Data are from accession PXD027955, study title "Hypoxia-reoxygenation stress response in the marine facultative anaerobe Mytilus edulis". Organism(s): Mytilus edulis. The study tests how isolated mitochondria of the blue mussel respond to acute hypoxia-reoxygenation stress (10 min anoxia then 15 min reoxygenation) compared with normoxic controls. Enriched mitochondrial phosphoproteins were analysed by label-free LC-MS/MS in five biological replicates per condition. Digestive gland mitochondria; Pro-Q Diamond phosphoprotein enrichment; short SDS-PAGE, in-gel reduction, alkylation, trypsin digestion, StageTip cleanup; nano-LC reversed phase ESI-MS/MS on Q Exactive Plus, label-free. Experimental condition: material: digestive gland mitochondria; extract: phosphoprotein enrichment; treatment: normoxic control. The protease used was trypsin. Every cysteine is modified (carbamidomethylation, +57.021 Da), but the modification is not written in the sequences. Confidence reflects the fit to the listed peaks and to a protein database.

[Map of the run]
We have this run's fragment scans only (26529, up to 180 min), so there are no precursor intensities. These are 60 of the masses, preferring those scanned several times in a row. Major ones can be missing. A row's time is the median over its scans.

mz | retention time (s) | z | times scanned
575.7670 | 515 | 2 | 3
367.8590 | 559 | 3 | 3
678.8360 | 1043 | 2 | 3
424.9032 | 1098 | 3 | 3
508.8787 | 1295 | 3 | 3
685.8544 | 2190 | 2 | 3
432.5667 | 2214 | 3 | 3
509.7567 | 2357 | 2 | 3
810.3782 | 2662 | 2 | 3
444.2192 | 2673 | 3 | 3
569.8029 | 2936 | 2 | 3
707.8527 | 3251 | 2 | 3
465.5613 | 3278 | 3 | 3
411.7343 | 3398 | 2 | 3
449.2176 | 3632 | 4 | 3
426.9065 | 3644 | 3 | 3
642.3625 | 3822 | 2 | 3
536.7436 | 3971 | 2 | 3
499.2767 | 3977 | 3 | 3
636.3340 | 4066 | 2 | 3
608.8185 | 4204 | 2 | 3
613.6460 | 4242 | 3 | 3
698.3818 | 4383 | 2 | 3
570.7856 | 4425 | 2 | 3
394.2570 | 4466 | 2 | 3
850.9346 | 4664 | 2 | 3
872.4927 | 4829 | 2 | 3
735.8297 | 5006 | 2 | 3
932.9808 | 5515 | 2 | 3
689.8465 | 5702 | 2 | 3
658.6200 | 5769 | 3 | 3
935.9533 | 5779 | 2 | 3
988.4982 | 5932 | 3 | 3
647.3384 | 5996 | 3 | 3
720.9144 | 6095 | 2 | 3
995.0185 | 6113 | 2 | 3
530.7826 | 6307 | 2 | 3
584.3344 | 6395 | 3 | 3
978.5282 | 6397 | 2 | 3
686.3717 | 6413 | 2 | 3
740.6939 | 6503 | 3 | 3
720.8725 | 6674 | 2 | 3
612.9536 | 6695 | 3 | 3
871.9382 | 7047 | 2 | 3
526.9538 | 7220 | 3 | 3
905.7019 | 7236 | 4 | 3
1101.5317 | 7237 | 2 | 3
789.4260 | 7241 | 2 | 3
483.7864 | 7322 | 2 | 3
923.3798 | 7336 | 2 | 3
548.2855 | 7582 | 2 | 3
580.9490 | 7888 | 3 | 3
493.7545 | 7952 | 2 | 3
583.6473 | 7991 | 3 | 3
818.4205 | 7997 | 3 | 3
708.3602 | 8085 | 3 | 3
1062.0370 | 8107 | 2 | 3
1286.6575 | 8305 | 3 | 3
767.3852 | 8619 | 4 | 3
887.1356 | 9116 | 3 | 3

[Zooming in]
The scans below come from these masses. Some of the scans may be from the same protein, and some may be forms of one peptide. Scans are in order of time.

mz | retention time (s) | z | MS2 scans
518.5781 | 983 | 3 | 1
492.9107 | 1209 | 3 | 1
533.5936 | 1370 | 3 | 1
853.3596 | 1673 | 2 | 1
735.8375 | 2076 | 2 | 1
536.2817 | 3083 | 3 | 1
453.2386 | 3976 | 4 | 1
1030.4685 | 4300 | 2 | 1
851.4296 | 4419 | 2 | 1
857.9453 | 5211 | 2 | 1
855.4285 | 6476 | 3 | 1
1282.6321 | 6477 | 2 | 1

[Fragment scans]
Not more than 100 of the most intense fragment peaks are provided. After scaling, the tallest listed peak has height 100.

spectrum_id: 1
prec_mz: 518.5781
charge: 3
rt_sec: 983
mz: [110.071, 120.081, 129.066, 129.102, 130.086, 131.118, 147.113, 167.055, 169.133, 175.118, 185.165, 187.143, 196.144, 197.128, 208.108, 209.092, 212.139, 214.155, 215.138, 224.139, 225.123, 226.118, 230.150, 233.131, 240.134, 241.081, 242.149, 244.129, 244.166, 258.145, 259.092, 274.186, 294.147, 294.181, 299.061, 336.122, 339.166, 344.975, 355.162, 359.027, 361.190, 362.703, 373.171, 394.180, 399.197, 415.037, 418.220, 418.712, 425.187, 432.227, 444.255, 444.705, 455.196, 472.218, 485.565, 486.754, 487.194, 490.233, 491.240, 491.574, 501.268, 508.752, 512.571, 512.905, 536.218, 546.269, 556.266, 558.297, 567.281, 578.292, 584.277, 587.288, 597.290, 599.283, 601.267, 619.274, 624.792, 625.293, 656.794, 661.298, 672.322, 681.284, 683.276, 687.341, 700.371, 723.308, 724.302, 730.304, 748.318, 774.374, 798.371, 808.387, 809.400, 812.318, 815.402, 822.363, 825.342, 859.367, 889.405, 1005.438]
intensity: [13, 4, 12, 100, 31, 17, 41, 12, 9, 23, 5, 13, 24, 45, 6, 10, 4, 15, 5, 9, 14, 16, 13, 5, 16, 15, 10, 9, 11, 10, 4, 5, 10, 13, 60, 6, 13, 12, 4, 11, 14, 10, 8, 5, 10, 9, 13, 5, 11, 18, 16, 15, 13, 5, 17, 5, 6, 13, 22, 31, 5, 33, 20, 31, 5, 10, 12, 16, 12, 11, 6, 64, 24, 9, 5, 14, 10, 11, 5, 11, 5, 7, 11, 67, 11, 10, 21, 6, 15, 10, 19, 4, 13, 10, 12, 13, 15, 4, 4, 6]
Suggested sequence: QIDKEKEEEMM(+15.99)K
Confidence in the match: very likely
Other contenders: QIDKEKEEEM(+15.99)MK (long shot)
Peak labels for the leading candidate:
147.113 y1 +K
294.147 y2 +M(+15.99)
425.187 y3 +M
683.276 y5 +EE
812.318 y6 +E
599.283 y9 2+ +KEK
656.794 y10 2+ +D
242.149 b2 +QI
129.102 y1-H2O
130.086 y1-NH3
230.150 y2-CH4SO
361.190 y3-CH4SO
490.233 y4-CH4SO
536.218 y4-H2O
619.274 y5-CH4SO
748.318 y6-CH4SO
567.281 y9-CH4SO 2+
624.792 y10-CH4SO 2+
224.139 b2-H2O
225.123 b2-NH3
339.166 b3-H2O
597.290 b5-NH3
362.703 b6-H2O 2+
556.266 b9-H2O 2+
214.155 a2
512.571 p-H2O 3+
512.905 p-NH3 3+
625.293 y10-CH4SO 2+ isotope

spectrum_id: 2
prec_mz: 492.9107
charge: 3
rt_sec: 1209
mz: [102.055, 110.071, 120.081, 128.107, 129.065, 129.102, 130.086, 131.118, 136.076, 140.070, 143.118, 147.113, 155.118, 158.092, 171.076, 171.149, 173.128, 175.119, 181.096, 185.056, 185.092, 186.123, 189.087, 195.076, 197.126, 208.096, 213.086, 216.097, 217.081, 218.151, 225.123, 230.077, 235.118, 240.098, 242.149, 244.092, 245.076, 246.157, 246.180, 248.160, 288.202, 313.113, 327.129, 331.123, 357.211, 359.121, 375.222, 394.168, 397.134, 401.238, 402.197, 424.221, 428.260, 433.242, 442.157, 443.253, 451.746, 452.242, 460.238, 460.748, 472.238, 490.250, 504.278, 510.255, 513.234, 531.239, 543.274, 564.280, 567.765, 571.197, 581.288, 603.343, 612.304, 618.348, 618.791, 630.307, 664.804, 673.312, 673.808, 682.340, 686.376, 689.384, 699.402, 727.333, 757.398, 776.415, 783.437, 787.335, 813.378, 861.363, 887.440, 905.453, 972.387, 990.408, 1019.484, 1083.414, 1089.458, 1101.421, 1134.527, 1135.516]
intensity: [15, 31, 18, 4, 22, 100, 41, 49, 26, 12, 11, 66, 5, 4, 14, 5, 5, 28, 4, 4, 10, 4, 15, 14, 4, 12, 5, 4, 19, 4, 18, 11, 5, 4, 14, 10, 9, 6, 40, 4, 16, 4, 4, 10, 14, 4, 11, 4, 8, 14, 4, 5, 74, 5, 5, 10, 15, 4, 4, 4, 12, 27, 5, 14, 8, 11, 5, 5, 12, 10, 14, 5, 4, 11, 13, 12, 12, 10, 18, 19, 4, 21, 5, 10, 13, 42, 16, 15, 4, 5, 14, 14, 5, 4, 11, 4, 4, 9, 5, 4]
Suggested sequence: IQTDNESAKDEVK
Confidence in the match: near certain
Peak labels:
147.113 y1 +K
246.180 y2 +V
375.222 y3 +E
490.250 y4 +D
618.348 y5 +K
689.384 y6 +A
776.415 y7 +S
905.453 y8 +E
1019.484 y9 +N
510.255 y9 2+
1134.527 y10 +D
567.765 y10 2+
242.149 b2 +IQ
129.102 y1-H2O
130.086 y1-NH3
357.211 y3-H2O
472.238 y4-H2O
887.440 y8-H2O
673.312 y12-H2O 2+
673.808 y12-NH3 2+
225.123 b2-NH3
313.113 TDN-H2O internal
331.123 TDN internal
359.121 DNE internal
402.197 SAKD internal
102.055 imm(E)

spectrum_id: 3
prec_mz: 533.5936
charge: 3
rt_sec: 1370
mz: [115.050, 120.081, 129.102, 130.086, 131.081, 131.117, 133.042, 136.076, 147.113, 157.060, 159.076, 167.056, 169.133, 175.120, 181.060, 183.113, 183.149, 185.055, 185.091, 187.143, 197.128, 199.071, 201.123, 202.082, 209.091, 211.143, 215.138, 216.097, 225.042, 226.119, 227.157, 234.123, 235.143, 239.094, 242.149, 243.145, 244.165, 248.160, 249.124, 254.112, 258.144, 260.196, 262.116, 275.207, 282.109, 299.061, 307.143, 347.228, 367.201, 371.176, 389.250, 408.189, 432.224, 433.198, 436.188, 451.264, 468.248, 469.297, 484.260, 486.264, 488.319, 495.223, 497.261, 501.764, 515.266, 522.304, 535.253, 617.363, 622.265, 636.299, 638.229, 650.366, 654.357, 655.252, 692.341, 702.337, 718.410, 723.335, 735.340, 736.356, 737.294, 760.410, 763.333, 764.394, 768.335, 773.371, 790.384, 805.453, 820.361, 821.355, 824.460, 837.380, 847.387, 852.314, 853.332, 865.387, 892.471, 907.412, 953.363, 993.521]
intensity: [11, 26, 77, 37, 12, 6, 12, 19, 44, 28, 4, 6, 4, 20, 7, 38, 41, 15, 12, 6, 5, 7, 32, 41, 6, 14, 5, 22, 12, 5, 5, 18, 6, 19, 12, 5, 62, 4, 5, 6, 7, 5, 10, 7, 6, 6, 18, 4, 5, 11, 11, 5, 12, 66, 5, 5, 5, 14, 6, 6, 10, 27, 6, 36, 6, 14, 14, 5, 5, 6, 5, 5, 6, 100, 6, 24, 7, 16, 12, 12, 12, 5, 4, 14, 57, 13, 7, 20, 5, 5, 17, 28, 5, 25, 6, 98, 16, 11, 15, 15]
Suggested sequence: SQNFETSSTEVNKK
Confidence in the match: very likely
Peak labels:
147.113 y1 +K
275.207 y2 +K
389.250 y3 +N
488.319 y4 +V
617.363 y5 +E
718.410 y6 +T
892.471 y8 +SS
993.521 y9 +T
497.261 y9 2+
692.341 y12 2+ +NFE
216.097 b2 +SQ
129.102 y1-H2O
130.086 y1-NH3
199.071 b2-NH3
120.081 imm(F)

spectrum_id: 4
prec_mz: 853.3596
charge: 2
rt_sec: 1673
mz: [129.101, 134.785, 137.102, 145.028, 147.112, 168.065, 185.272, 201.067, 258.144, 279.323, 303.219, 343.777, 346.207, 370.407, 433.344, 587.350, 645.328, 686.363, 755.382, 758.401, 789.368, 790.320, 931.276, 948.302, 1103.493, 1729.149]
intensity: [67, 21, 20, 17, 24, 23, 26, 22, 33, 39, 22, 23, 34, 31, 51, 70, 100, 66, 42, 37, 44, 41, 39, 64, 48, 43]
Suggested sequence: KDDDEDDDIGGNAAQK
Confidence in the match: very likely
Peak labels:
147.112 y1 +K
346.207 y3 +AQ
645.328 y7
1103.493 y11
948.302 b8
129.101 y1-H2O
258.144 y2-NH3
931.276 b8-NH3

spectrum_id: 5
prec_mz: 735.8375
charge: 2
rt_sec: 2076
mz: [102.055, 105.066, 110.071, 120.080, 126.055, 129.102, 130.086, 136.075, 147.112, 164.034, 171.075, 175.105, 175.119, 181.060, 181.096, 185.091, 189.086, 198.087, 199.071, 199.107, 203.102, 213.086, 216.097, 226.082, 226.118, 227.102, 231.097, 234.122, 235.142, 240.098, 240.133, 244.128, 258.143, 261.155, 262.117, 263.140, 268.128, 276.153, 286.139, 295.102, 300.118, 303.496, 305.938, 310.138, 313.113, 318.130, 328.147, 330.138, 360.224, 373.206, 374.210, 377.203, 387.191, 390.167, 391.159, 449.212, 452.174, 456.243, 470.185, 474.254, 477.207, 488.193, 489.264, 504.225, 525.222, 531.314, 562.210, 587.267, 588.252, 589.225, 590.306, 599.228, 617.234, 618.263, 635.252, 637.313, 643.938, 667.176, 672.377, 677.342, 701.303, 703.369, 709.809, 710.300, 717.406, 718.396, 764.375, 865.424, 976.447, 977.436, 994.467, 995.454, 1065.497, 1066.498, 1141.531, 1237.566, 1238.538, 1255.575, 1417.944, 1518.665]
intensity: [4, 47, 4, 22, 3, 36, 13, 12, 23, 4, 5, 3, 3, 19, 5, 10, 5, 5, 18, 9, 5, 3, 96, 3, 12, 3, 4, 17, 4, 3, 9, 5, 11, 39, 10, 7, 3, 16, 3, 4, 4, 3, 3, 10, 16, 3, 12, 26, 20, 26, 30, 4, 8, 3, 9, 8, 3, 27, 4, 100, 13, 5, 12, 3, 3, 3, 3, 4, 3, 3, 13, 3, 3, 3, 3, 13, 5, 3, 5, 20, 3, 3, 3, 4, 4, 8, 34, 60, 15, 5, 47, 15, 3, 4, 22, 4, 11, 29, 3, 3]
Relative to scan 3, this peptide measures about 128.10 Da lighter. Shared peaks include that scan's b2 and y1. Moved by the same mass: scan 3's y3 to 261.155 (y2 here), y4 to 360.224 (y3 here), y5 to 489.264 (y4 here), y6 to 590.306 (y5 here), y8 to 764.375 (y7 here).
Suggested sequence: SQNFETSSTEVNK
Confidence in the match: near certain
Peak labels:
147.112 y1 +K
261.155 y2 +N
360.224 y3 +V
489.264 y4 +E
590.306 y5 +T
677.342 y6 +S
764.375 y7 +S
865.424 y8 +T
994.467 y9 +E
1141.531 y10 +F
1255.575 y11 +N
216.097 b2 +SQ
330.138 b3 +N
477.207 b4 +F
129.102 y1-H2O
130.086 y1-NH3
244.128 y2-NH3
976.447 y9-H2O
977.436 y9-NH3
1237.566 y11-H2O
1238.538 y11-NH3
198.087 b2-H2O
199.071 b2-NH3
313.113 b3-NH3
589.225 b5-NH3
449.212 a4
171.075 TS-H2O internal
189.086 TS internal
203.102 ET-CO internal
213.086 ET-H2O internal
231.097 ET internal
234.122 NF-CO internal
262.117 NF internal
300.118 ETS-H2O internal
318.130 ETS internal
391.159 NFE internal
102.055 imm(E)
120.080 imm(F)

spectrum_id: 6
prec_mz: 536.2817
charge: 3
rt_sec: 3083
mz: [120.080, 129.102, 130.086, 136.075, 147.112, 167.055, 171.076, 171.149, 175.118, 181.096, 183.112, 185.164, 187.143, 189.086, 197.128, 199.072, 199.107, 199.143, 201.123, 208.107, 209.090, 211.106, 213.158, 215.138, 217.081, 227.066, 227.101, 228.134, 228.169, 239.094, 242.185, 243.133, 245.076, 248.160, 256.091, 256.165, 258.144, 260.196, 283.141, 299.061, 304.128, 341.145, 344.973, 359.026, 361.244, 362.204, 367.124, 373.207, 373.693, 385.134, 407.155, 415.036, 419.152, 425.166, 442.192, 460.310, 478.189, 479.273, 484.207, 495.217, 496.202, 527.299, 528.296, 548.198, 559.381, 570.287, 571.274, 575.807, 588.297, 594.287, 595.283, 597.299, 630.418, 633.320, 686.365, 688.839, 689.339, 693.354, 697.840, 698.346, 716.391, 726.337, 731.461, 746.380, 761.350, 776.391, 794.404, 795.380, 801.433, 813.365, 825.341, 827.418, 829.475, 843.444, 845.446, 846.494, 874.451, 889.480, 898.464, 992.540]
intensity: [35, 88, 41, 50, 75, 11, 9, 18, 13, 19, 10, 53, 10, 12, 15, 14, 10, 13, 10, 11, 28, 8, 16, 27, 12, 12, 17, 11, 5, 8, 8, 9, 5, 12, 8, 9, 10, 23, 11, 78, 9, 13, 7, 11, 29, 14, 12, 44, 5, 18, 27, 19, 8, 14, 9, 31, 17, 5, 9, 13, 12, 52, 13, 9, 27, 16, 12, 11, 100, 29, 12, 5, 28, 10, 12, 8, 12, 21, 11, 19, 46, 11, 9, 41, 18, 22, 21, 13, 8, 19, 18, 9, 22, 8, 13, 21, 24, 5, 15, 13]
Suggested sequence: VLEDGTYIKPENTK
Confidence in the match: near certain
Peak labels:
147.112 y1 +K
248.160 y2 +T
362.204 y3 +N
588.297 y5 +PE
716.391 y6 +K
829.475 y7 +I
992.540 y8 +Y
575.807 y10 2+ +GT
633.320 y11 2+ +D
697.840 y12 2+ +E
213.158 b2 +VL
129.102 y1-H2O
130.086 y1-NH3
570.287 y5-H2O
571.274 y5-NH3
688.839 y12-H2O 2+
185.164 a2
341.145 PEN internal
442.192 PENT internal
136.075 imm(Y)
689.339 y12-H2O 2+ isotope
698.346 y12 2+ isotope

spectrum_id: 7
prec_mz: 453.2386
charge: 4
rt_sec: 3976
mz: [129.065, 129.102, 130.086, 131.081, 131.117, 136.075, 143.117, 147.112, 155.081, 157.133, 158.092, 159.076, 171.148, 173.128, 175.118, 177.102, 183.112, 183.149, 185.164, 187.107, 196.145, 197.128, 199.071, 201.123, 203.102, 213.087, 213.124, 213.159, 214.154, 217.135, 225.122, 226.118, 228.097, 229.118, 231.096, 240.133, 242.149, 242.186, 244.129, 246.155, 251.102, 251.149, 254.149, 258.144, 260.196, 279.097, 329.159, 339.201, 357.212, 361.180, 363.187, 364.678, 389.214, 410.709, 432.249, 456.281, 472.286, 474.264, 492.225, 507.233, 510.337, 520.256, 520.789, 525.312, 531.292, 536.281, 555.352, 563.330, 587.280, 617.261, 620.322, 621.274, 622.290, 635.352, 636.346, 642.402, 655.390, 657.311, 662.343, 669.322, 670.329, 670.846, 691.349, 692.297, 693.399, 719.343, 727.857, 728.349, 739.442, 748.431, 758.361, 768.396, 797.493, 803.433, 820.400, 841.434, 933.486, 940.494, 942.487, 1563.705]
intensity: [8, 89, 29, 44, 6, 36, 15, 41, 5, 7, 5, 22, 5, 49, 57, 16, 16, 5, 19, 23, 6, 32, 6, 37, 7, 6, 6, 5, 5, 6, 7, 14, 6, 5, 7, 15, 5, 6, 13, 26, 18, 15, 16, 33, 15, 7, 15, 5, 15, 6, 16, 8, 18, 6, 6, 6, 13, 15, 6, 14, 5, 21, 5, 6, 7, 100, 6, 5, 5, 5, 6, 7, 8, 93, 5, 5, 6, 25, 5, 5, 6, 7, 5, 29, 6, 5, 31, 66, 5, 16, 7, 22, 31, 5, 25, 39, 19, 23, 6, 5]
Suggested sequence: LQIDYDKLKAEESEK with an M+1 precursor
Confidence in the match: near certain
Peak labels:
147.112 y1 +K
363.187 y3 +SE
492.225 y4 +E
621.274 y5 +E
692.297 y6 +A
820.400 y7 +K
410.709 y7 2+
933.486 y8 +L
531.292 y9 2+ +K
670.329 y11 2+ +YD
727.857 y12 2+ +D
242.149 b2 +LQ
129.102 y1-H2O
130.086 y1-NH3
258.144 y2-H2O
719.343 y12-NH3 2+
225.122 b2-NH3
214.154 a2
136.075 imm(Y)

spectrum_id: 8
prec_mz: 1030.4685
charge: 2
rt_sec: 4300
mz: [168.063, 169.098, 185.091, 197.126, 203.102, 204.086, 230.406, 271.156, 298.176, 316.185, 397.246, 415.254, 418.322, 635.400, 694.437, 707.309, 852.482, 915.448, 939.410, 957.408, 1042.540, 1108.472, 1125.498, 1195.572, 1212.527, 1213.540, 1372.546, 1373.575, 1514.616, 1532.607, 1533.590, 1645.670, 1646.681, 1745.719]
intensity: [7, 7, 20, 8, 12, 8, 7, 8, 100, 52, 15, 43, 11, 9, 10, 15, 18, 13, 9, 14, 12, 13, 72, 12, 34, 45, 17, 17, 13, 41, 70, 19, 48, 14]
Suggested sequence: TTIVICCSPASYNESETK
Confidence in the match: near certain
Peak labels:
707.309 y6
957.408 y8 +SY
1125.498 y10 +PA
1212.527 y11 +S
1372.546 y12 +C
1532.607 y13 +C
1645.670 y14 +I
203.102 b2 +TT
316.185 b3 +I
415.254 b4 +V
939.410 y8-H2O
1108.472 y10-NH3
185.091 b2-H2O
298.176 b3-H2O
397.246 b4-H2O
169.098 PA internal
1213.540 y11 isotope

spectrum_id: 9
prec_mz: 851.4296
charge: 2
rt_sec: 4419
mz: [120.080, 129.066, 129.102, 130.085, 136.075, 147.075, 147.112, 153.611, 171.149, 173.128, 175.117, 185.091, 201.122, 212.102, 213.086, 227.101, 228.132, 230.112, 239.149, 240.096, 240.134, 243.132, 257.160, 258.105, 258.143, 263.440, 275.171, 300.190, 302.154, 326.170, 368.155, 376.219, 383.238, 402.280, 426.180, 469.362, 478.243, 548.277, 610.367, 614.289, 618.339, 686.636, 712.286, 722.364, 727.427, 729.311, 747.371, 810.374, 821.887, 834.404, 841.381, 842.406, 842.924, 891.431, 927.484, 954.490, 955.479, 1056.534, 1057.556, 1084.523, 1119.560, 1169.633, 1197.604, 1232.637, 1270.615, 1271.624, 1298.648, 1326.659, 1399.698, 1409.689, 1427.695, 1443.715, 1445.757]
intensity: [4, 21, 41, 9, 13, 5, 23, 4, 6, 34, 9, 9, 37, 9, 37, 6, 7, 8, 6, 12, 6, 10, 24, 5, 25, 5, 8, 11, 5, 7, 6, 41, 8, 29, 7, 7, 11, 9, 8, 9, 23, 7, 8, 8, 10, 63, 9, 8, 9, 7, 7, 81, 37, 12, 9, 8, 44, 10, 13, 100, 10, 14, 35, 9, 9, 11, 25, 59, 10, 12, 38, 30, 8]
Suggested sequence: RQAEEDLIELETQK
Confidence in the match: very likely
Peak labels:
147.112 y1 +K
275.171 y2 +Q
376.219 y3 +T
618.339 y5 +LE
614.289 b5
729.311 b6 +D
842.406 b7 +L
955.479 b8 +I
478.243 b8 2+
1084.523 b9 +E
1197.604 b10 +L
1326.659 b11 +E
1427.695 b12 +T
129.102 y1-H2O
130.085 y1-NH3
257.160 y2-H2O
258.143 y2-NH3
1399.698 y12-H2O
712.286 b6-NH3
1409.689 b12-H2O
927.484 a8
1056.534 a9
1298.648 a11
842.924 p-NH3 2+
212.102 TQ-H2O internal
230.112 TQ internal
243.132 IE internal

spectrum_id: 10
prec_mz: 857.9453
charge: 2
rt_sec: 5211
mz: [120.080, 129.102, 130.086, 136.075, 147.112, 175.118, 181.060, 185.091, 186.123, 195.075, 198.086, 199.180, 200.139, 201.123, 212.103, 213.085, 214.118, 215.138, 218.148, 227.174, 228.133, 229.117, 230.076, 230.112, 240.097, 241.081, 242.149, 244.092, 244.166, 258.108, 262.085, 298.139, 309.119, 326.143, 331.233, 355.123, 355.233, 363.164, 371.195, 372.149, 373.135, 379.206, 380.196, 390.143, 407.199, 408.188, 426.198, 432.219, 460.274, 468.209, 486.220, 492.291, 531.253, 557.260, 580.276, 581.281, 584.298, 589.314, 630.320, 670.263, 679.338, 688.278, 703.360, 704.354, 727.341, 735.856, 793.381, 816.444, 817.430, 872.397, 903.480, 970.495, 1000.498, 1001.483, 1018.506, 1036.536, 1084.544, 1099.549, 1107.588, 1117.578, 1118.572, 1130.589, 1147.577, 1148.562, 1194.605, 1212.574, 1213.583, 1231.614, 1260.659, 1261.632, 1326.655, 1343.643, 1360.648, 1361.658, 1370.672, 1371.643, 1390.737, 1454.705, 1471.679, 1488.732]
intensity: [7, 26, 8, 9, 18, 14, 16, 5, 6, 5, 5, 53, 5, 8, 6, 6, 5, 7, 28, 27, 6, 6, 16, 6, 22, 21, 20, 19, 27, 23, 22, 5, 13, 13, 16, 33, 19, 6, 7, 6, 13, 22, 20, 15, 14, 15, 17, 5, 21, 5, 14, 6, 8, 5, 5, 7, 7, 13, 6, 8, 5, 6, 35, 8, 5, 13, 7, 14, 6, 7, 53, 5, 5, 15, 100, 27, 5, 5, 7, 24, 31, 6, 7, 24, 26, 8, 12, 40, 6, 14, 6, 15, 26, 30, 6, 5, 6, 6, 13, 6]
Suggested sequence: LLQENVDSLNEEIAK
Confidence in the match: near certain
Peak labels:
147.112 y1 +K
218.148 y2 +A
331.233 y3 +I
460.274 y4 +E
589.314 y5 +E
703.360 y6 +N
816.444 y7 +L
903.480 y8 +S
1018.506 y9 +D
1117.578 y10 +V
1231.614 y11 +N
1360.648 y12 +E
1488.732 y13 +Q
227.174 b2 +LL
355.233 b3 +Q
129.102 y1-H2O
130.086 y1-NH3
200.139 y2-H2O
201.123 y2-NH3
1000.498 y9-H2O
1001.483 y9-NH3
1099.549 y10-H2O
1213.583 y11-H2O
1343.643 y12-NH3
1471.679 y13-NH3
735.856 y13-H2O 2+
199.180 a2
186.123 NV-CO internal
214.118 NV internal
228.133 LN internal
230.112 QE-CO internal
240.097 QE-H2O internal
242.149 LQ internal
244.092 EN internal
258.108 QE internal
355.123 NEE-H2O internal
372.149 QEN internal
373.135 NEE internal
486.220 LNEE internal
1118.572 y10 isotope
1361.658 y12 isotope

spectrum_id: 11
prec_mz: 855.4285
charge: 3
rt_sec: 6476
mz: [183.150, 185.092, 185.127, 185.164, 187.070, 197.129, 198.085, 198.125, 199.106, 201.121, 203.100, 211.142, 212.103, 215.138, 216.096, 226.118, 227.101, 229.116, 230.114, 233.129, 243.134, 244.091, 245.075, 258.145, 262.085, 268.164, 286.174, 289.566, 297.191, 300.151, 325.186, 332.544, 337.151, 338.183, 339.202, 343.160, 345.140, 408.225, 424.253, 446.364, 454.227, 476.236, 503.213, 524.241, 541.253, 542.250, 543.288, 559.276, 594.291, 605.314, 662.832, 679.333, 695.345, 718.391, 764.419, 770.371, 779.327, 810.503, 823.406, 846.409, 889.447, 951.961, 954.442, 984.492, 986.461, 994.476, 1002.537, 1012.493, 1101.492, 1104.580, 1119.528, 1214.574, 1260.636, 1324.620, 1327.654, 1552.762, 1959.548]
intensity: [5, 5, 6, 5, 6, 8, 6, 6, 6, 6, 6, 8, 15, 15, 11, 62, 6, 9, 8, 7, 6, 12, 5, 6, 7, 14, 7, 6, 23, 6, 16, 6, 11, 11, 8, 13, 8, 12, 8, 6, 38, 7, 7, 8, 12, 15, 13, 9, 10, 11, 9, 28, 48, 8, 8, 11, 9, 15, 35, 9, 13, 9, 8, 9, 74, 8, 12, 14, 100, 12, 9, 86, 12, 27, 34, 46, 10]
Suggested sequence: QSELTPGGIEPQILDYQTQQYR
Confidence in the match: near certain
Peak labels:
338.183 y2 +YR
594.291 y4 +QQ
695.345 y5 +T
823.406 y6 +Q
986.461 y7 +Y
1101.492 y8 +D
1214.574 y9 +L
1327.654 y10 +I
1552.762 y12 +PQ
216.096 b2 +QS
345.140 b3 +E
559.276 b5 +LT
770.371 b8 +PGG
1012.493 b10 +IE
889.447 y14-NH3 2+
198.085 b2-H2O
541.253 b5-H2O
542.250 b5-NH3
994.476 b10-H2O
984.492 a10
197.129 LT-H2O internal
198.125 PQ-CO internal
199.106 TP internal
201.121 LD-CO internal
212.103 PGG internal
215.138 LT internal
226.118 PQ internal
227.101 EP internal
229.116 LD internal
230.114 QT internal
243.134 EL internal
325.186 PGGI internal
339.202 PQI internal
454.227 PGGIE internal

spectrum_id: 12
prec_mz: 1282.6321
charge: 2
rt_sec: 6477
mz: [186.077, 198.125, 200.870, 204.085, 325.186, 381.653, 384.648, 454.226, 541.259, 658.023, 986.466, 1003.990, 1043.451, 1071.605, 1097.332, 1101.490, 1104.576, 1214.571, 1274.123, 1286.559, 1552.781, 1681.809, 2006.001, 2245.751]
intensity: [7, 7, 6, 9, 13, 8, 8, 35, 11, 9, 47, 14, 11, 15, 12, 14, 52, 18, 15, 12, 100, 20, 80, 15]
Same neutral mass as scan 11, at another charge and at about the same time. Recurring here: scan 11's y7, y8, y9 and y12.
Suggested sequence: QSELTPGGIEPQILDYQTQQYR
Confidence in the match: very likely
Peak labels:
986.466 y7
1101.490 y8 +D
1214.571 y9 +L
1552.781 y12 +PQI
1681.809 y13 +E
2006.001 y17
541.259 b5-H2O
1274.123 p-NH3 2+
325.186 PGGI internal
454.226 PGGIE internal

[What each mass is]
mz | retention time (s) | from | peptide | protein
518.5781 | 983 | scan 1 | QIDKEKEEEMM(+15.99)K (site uncertain) | Small ribosomal subunit protein mS26 (A0A8S3R9F0)
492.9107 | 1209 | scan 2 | IQTDNESAKDEVK | Kinesin-like protein (A0A8S3TA02)
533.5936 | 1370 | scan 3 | SQNFETSSTEVNKK | Kinesin-like protein (A0A8S3TA02)
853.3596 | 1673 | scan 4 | KDDDEDDDIGGNAAQK | Kinesin-like protein (A0A8S3TA02)
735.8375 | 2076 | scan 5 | SQNFETSSTEVNK | Kinesin-like protein (A0A8S3TA02)
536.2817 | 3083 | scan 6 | VLEDGTYIKPENTK | E1.3.3.6 (A0A8S3QSF4)
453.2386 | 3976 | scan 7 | LQIDYDKLKAEESEK with an M+1 precursor | Kinesin-like protein (A0A8S3TA02)
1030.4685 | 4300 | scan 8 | TTIVICCSPASYNESETK | Kinesin-like protein (A0A8S3TA02)
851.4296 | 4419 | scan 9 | RQAEEDLIELETQK | Small ribosomal subunit protein mS26 (A0A8S3R9F0)
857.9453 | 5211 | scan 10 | LLQENVDSLNEEIAK | Kinesin-like protein (A0A8S3TA02)
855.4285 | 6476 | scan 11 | QSELTPGGIEPQILDYQTQQYR | E1.3.3.6 (A0A8S3QSF4)
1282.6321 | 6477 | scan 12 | QSELTPGGIEPQILDYQTQQYR | E1.3.3.6 (A0A8S3QSF4)

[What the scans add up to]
- Scans 1 and 9: 2 peptides of Small ribosomal subunit protein mS26 (MEDL_19207, A0A8S3R9F0). These scans cover residues 123-148 of its 167 residues.
- Scans 2, 3, 4, 5, 7, 8 and 10: 7 peptides of Kinesin-like protein (MEDL_40370, A0A8S3TA02). These scans cover residues 310-327, 489-501, 621-634, 672-686, 757-771 and 828-843 of its 981 residues.
- Scans 6, 11 and 12: 2 peptides of E1.3.3.6 (MEDL_12348, A0A8S3QSF4). These scans cover residues 699-712 and 749-770 of its 1096 residues.